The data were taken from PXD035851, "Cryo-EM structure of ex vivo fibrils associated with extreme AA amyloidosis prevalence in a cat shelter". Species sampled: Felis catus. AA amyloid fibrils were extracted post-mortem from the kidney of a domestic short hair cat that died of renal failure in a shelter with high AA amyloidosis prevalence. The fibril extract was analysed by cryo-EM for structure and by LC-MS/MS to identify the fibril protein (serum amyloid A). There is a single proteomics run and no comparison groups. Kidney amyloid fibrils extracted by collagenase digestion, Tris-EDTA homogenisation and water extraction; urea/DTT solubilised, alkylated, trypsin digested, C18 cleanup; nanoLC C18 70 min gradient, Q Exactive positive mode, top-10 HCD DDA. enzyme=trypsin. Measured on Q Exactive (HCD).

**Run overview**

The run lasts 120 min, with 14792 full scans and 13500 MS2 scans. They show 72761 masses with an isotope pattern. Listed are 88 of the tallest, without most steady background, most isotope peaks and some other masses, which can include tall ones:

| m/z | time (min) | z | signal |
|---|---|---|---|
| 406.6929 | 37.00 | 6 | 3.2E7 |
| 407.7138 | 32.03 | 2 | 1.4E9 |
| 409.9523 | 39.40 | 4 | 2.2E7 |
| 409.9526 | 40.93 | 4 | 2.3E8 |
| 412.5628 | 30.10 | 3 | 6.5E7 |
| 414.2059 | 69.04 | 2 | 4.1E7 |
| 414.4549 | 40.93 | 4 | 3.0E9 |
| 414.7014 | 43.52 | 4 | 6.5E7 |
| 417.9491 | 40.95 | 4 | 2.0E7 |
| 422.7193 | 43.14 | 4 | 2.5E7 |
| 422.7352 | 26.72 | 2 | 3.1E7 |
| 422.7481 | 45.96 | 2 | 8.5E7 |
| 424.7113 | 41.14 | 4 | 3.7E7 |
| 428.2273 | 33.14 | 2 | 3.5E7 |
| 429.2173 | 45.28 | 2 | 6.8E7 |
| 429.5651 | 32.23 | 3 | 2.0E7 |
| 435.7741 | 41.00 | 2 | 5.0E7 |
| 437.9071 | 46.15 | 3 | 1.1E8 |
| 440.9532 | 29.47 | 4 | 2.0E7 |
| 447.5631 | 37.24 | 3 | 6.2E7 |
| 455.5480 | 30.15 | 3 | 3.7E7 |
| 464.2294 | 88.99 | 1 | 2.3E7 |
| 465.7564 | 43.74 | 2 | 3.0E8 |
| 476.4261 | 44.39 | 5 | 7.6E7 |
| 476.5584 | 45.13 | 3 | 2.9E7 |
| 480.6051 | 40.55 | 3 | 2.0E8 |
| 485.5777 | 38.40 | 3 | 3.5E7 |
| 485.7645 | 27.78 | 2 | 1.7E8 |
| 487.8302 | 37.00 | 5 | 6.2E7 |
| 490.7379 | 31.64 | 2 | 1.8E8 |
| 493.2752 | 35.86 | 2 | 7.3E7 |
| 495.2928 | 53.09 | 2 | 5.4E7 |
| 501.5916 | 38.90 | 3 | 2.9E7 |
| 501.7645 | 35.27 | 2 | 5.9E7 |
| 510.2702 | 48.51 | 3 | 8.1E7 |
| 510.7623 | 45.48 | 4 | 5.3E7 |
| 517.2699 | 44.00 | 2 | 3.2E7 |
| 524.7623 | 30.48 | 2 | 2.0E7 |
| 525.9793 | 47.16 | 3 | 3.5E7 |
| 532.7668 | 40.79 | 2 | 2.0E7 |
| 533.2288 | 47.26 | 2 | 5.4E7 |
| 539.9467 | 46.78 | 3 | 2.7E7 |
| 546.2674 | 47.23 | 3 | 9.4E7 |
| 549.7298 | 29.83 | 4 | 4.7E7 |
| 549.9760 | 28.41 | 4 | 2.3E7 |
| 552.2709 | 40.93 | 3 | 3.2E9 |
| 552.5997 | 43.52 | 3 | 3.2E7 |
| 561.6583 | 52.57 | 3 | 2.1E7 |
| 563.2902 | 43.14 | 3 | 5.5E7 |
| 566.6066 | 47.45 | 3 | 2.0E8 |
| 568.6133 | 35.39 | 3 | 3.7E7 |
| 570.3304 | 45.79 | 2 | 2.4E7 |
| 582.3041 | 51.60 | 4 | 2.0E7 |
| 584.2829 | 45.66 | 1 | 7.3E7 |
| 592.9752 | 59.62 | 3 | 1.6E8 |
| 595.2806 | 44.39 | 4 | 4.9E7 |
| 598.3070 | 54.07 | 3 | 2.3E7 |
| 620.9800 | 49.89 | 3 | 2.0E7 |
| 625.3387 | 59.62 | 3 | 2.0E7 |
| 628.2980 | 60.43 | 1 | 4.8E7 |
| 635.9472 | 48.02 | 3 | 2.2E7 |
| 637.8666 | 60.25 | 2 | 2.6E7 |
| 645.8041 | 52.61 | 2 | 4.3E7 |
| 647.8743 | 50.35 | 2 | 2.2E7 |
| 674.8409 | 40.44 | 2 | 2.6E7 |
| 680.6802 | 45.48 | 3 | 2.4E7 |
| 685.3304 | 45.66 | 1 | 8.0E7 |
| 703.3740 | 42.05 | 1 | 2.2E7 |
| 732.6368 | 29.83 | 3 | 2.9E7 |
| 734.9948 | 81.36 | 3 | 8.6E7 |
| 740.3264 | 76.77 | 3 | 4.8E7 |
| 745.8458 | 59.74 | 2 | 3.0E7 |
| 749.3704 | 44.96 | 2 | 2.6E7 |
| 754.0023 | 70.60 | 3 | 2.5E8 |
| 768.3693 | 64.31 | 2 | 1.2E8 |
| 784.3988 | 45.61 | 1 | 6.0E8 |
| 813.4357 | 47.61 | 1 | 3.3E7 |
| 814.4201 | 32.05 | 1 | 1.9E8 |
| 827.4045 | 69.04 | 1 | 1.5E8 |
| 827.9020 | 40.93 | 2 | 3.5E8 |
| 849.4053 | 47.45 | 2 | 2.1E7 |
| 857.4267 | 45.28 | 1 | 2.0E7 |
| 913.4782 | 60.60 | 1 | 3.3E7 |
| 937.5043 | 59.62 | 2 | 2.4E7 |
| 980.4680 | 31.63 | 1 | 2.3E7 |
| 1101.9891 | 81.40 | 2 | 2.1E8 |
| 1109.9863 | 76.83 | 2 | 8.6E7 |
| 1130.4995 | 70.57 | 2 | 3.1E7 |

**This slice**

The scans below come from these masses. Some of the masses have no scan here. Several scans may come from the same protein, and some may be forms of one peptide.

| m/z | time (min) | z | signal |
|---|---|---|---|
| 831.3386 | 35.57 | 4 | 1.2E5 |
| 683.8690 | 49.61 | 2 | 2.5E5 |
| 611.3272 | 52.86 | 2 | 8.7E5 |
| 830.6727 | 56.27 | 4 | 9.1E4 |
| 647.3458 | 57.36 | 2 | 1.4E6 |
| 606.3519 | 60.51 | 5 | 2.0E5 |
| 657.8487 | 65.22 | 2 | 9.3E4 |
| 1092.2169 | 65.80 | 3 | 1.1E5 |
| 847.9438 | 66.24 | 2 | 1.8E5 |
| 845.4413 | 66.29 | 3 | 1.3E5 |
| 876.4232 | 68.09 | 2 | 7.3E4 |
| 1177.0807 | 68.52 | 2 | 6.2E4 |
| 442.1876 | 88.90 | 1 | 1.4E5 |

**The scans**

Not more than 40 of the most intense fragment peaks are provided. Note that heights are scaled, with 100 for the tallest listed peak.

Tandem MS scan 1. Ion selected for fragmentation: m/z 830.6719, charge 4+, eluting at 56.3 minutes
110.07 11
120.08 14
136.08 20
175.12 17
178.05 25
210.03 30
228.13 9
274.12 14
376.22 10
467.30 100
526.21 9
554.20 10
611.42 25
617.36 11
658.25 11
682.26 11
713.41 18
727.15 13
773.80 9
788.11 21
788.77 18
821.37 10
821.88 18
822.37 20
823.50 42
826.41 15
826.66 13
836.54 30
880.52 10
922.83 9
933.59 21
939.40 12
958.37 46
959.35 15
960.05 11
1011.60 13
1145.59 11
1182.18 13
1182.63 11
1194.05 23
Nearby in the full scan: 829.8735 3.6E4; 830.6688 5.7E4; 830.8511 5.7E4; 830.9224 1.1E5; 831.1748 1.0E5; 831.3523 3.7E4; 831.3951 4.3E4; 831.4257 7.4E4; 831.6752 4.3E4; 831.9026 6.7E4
Peptide: C(+39.99)VSSHGAFEPSSATC(+57.02)LPSRFPKPPQPIILR
Assignment confidence: doubtful
Could also be: none close
Assigned peaks: y8++ 467.30; b9+ 958.37; y14++ 823.50; y7+ 836.54; y5+ 611.42; b22++ 1194.05; y21+++ 788.11; y8+ 933.59; int. PSRFPK 713.41; y1+ 175.12; precursor-NH3++++ 826.41; imm F 120.08; int. C(+57.02)L 274.12; precursor-NH3++++ iso1 826.66; b7+ 682.26; y16++ 960.05; imm H 110.07; b5+ 554.20; a5+ 526.21; y25+++ 922.83

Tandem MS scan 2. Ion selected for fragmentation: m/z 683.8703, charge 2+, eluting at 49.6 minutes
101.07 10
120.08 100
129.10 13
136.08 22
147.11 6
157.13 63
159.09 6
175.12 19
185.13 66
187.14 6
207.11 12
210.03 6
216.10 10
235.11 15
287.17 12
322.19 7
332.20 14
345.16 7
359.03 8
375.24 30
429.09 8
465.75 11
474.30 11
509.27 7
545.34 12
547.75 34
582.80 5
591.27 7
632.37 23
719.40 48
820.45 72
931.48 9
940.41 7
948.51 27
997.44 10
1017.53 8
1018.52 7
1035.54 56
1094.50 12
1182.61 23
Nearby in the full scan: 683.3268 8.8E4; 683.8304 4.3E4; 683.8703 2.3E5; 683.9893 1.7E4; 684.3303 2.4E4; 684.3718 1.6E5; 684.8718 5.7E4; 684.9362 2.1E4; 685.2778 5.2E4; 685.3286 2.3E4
Peptide: ALFSQTSSAVSLR
Assignment confidence: confident
Could also be: none close
Assigned peaks: imm F 120.08; y8+ 820.45; b2+ 185.13; a2+ 157.13; y10+ 1035.54; y7+ 719.40; y3+ 375.24; y9+ 948.51; y6+ 632.37; y11+ 1182.61; y1+ 175.12; int. FS 235.11; b3+ 332.20; int. FS-CO 207.11; y5+ 545.34; y9-H2O++ 465.75; y4+ 474.30; imm Q 101.07; int. SQ 216.10; y9-NH3+ 931.48; y10-H2O+ 1017.53; y10-NH3+ 1018.52; y10-H2O++ 509.27; y11-H2O++ 582.80

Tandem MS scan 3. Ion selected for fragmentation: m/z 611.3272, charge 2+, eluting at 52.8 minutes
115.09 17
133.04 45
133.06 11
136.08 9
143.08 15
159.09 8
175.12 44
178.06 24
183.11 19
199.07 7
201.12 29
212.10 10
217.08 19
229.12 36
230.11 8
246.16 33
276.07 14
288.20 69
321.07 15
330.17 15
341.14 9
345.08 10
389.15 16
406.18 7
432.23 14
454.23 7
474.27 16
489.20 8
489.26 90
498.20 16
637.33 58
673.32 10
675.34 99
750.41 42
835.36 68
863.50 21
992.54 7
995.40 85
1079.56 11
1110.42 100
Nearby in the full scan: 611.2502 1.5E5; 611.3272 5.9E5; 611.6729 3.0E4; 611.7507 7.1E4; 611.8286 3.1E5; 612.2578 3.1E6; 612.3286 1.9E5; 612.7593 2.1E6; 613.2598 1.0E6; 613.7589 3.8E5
Peptide: AASELLYADLR
Assignment confidence: confident
Could also be: none close
Assigned peaks: y2+ 288.20; y5+ 637.33; y1+ 175.12; y6+ 750.41; y7+ 863.50; a2+ 115.09; y4+ 474.27; b2+ 143.08; int. SEL 330.17; b3-H2O+ 212.10; b4-H2O+ 341.14; imm Y 136.08; b3+ 230.11; b5-H2O+ 454.23; y8+ 992.54
Likely co-fragmented peptide: IDC(+57.02)C(+57.02)WGWAR, charge 2, m/z 612.26; its peaks: b2+ 229.12; y2+ 246.16; b3+ 389.15; y3+ 432.23; y4+ 489.26; y5+ 675.34; y6+ 835.36; y7+ 995.40; y8+ 1110.42

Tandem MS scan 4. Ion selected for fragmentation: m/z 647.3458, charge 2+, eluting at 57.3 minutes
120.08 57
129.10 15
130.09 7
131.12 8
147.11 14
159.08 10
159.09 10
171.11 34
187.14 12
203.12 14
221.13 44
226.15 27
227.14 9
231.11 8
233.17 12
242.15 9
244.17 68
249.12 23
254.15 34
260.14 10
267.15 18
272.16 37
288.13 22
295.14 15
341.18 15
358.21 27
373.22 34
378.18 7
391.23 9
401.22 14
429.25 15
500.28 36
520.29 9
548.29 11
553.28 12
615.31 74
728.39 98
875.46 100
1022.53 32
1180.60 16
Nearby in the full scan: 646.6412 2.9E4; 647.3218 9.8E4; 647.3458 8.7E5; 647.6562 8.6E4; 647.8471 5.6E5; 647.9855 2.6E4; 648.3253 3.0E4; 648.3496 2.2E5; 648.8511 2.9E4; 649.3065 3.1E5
Peptide: LGTFFLDAANPK
Assignment confidence: confident
Could also be: none close
Assigned peaks: y8+ 875.46; y7+ 728.39; y6+ 615.31; y2+ 244.17; imm F 120.08; int. TF-CO 221.13; b3+ 272.16; y5+ 500.28; b3-H2O+ 254.15; b2+ 171.11; y9+ 1022.53; y2-H2O+ 226.15; y3+ 358.21; int. TF 249.12; int. FF-CO 267.15; y11+ 1180.60; y1-H2O+ 129.10; int. FF 295.14; y3-NH3+ 341.18; y4+ 429.25; b4-H2O+ 401.22; y1+ 147.11; y10-H2O++ 553.28; b5-H2O+ 548.29; int. GT 159.08; y2-NH3+ 227.14; int. TF-H2O 231.11; y1-NH3+ 130.09

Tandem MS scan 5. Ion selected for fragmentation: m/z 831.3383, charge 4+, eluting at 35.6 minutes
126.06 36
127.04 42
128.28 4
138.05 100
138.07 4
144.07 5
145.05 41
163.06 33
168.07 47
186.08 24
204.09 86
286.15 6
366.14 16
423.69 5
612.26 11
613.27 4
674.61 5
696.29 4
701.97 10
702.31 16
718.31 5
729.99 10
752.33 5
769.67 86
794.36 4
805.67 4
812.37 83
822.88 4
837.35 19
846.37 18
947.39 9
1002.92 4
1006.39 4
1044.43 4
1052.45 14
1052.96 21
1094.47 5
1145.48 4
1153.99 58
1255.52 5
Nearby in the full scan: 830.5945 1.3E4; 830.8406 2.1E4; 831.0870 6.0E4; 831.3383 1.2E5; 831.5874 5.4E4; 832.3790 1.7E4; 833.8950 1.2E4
Peptide: VWQGHAN(+1216.42)ASFC(+57.02)PHGYGC(+57.02)R isolated at M+2
Assignment confidence: fairly confident
Could also be: none close
Assigned peaks: HexNAc fragment 138.05; Y1+++ 769.67; HexNAc 204.09; Y1++ 1153.99; HexNAc-2H2O 168.07; HexNAc-H2O 186.08; Y0++ iso1 1052.96; y7+ 846.37; HexHexNAc 366.14; Y0+++ iso1 702.31; Y0++ 1052.45; y5+ 612.26; Y0+++ 701.97; b2+ 286.15; HexNAc fragment 144.07; y7++ 423.69; y17++ 1002.92; y8+ 1006.39

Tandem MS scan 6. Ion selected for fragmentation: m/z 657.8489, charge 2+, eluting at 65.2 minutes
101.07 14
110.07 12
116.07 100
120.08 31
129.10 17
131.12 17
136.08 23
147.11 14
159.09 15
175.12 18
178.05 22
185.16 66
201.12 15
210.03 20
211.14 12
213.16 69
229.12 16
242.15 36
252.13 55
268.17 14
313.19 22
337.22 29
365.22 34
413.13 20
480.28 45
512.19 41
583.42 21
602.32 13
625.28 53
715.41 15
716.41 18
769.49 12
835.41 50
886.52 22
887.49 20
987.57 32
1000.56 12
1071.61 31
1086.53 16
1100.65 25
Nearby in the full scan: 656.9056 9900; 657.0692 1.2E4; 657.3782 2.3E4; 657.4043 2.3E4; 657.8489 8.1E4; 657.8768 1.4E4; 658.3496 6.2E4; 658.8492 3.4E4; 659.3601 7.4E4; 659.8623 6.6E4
Peptide: DC(+57.02)HVLPLPPGLP
Assignment confidence: confident
Could also be: none close
Assigned peaks: y1+ 116.07; int. PPG 252.13; b5+ 625.28; b7+ 835.41; y5+ 480.28; b4+ 512.19; y4-H2O+ 365.22; b3+ 413.13; y3-H2O+ 268.17; y2-H2O+ 211.14; imm H 110.07

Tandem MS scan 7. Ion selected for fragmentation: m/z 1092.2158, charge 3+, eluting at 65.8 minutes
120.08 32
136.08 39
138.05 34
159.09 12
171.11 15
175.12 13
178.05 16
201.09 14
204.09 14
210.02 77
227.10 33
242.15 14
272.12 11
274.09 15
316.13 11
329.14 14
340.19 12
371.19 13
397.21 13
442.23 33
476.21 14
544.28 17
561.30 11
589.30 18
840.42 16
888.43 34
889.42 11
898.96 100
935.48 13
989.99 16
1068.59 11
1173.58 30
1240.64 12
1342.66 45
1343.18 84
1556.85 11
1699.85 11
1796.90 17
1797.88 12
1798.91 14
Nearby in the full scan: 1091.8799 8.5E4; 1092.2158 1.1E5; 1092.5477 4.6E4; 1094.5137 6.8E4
Peptide: LGAEAFPELYWQAPPSYLGDKVSSYGGTLR isolated at M+2
Assignment confidence: fairly confident
Could also be: none close
Assigned peaks: y17++ 898.96; y24++ 1342.66; imm Y 136.08; b5+ 442.23; int. PE 227.10; imm F 120.08; b6+ 589.30; y17+ 1796.90; y19-NH3++ 989.99; y8+ 840.42; b2+ 171.11; int. GAEA 329.14; int. AE 201.09; b3+ 242.15; y1+ 175.12; b4+ 371.19; imm W 159.09; a6+ 561.30; y16+ 1699.85; int. AEA 272.12

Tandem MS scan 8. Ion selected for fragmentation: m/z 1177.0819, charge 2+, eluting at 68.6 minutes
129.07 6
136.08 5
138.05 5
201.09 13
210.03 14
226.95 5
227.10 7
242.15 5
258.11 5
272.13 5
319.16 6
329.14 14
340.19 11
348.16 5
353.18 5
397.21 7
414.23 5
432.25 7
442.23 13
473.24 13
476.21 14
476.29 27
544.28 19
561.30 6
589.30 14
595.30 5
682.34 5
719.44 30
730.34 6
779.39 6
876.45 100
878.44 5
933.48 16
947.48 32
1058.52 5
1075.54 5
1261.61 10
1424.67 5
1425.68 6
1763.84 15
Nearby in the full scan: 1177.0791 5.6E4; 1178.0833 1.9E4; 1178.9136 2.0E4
Peptide: LGAEAFPELYWQAPPSYLGDK isolated at M+1
Assignment confidence: confident
Could also be: none close
Assigned peaks: y8+ 876.45; y9+ 947.48; y15+ 1763.84; int. GAEA 329.14; b6+ 589.30; b5+ 442.23; int. AE 201.09; int. PEL 340.19; y11+ 1261.61; y4+ 432.25; int. PE 227.10; y7+ 779.39; y12+ iso1 1425.68; a6+ 561.30; y3+ 319.16; int. GA 129.07; int. GAE 258.11; y5+ 595.30; int. EAF 348.16; b3+ 242.15; y10+ 1075.54; int. AEA 272.13; y10-NH3+ 1058.52; imm Y 136.08; b4-H2O+ 353.18; y12+ 1424.67; y4-H2O+ 414.23; y6+ 682.34

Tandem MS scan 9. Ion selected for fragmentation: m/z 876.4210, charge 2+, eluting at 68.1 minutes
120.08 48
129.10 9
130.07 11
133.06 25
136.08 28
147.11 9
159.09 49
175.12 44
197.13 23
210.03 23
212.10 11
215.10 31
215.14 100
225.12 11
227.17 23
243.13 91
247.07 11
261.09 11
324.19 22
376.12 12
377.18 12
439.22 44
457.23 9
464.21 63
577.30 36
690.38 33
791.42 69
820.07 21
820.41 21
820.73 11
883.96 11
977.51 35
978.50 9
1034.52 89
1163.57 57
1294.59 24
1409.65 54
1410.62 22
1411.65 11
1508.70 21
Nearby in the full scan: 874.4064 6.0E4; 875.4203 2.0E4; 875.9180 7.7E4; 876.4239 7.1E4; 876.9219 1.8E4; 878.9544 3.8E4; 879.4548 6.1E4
Peptide: ELVDMEGWTLLSSDR isolated at M+1
Assignment confidence: confident
Could also be: none close
Assigned peaks: a2+ 215.14; b2+ 243.13; y9+ 1034.52; y7+ 791.42; y4+ 464.21; y10+ 1163.57; y12+ 1409.65; imm W 159.09; b4-H2O+ 439.22; y1+ 175.12; y5+ 577.30; y8+ 977.51; y6+ 690.38; int. VD 215.10; y11+ 1294.59; b3-H2O+ 324.19; y13+ 1508.70; y3+ 377.18; int. DME 376.12; int. DM 247.07; b2-H2O+ 225.12; int. ME 261.09; b4+ 457.23

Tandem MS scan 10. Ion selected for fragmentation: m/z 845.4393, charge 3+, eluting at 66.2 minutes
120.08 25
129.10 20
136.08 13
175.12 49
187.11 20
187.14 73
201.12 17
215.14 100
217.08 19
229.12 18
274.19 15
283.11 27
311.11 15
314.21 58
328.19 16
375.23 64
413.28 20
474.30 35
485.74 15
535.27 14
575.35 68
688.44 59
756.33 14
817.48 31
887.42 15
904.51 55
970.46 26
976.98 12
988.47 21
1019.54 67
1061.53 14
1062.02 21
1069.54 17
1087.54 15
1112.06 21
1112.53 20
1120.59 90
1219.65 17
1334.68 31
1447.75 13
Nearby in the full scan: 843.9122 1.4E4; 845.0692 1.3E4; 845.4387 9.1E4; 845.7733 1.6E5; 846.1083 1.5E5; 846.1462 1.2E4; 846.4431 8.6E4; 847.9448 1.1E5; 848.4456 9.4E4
Peptide: TLVVC(+57.02)EGQTVLDVTDSELTVTVR
Assignment confidence: confident
Could also be: none close
Assigned peaks: b2+ 215.14; y10+ 1120.59; a2+ 187.14; y5+ 575.35; y9+ 1019.54; y3+ 375.23; y6+ 688.44; b3+ 314.21; y8+ 904.51; y1+ 175.12; y4+ 474.30; y7+ 817.48; y12+ 1334.68; b9-H2O+ 970.46; y19++ iso1 1062.02; b9+ 988.47; b4+ 413.28; int. TD 217.08; int. LD 229.12; y11+ 1219.65; b10-H2O+ 1069.54; int. TV 201.12; int. VLD 328.19; b10+ 1087.54; b8+ 887.42; y2+ 274.19; y19++ 1061.53; y13+ 1447.75

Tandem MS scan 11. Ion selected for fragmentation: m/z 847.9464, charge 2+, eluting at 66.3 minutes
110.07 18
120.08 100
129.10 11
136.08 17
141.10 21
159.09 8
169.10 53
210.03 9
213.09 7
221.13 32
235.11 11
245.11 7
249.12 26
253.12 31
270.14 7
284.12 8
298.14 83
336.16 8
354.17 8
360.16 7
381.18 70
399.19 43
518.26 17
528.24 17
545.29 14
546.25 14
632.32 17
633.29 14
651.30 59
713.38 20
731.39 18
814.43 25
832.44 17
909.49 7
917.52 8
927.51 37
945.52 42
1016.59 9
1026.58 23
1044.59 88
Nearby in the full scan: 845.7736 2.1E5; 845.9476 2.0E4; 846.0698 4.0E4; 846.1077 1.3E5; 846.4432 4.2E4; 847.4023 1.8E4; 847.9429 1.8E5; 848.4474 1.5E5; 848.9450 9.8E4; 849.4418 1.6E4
Peptide: FFLHSVTLVPAETFS
Assignment confidence: confident
Could also be: none close
Assigned peaks: imm F 120.08; b9+ 1044.59; int. PAE 298.14; y6+ 651.30; int. PA 169.10; int. PAET 399.19; b8+ 945.52; b8-H2O+ 927.51; int. TF-CO 221.13; y2+ 253.12; int. TF 249.12; b7-H2O+ 814.43; b9-H2O+ 1026.58; int. PA-CO 141.10; b6-H2O+ 713.38; imm H 110.07; b6+ 731.39; b7+ 832.44; b5+ 632.32; y6-H2O+ 633.29; int. PAETF 546.25; b4+ 545.29; y2-H2O+ 235.11; a9+ 1016.59; y3-H2O+ 336.16; y3+ 354.17; a8+ 917.52

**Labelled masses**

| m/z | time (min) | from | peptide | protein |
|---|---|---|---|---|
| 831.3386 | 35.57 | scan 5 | VWQGHAN(+1216.42)ASFC(+57.02)PHGYGC(+57.02)R isolated at M+2 | LAMA5 |
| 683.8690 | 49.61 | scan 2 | ALFSQTSSAVSLR | LAMA5 |
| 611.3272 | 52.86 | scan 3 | AASELLYADLR | LAMA5 |
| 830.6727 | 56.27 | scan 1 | C(+39.99)VSSHGAFEPSSATC(+57.02)LPSRFPKPPQPIILR (only a guess) | LAMA5, if the peptide is right |
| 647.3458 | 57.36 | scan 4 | LGTFFLDAANPK | LAMA5 |
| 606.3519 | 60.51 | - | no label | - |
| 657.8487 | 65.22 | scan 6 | DC(+57.02)HVLPLPPGLP | LAMA5 |
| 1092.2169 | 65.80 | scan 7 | LGAEAFPELYWQAPPSYLGDKVSSYGGTLR isolated at M+2 | LAMA5 |
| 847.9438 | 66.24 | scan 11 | FFLHSVTLVPAETFS | LAMA5 |
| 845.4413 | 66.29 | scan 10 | TLVVC(+57.02)EGQTVLDVTDSELTVTVR | LAMA5 |
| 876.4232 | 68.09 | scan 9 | ELVDMEGWTLLSSDR isolated at M+1 | LAMA5 |
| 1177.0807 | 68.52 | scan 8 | LGAEAFPELYWQAPPSYLGDK isolated at M+1 | LAMA5 |
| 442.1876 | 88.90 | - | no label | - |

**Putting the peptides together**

- Scans 2, 3, 4, 5, 6, 7, 8, 9, 10 and 11: 10 peptides of Laminin subunit alpha 5 (LAMA5, A0ABI7WFL7). These scans cover residues 1181-1195, 1235-1246, 1323-1363, 1611-1622, 1645-1659, 1668-1708 and 1792-1804 of its 3698 residues. Scan 1 may belong here too.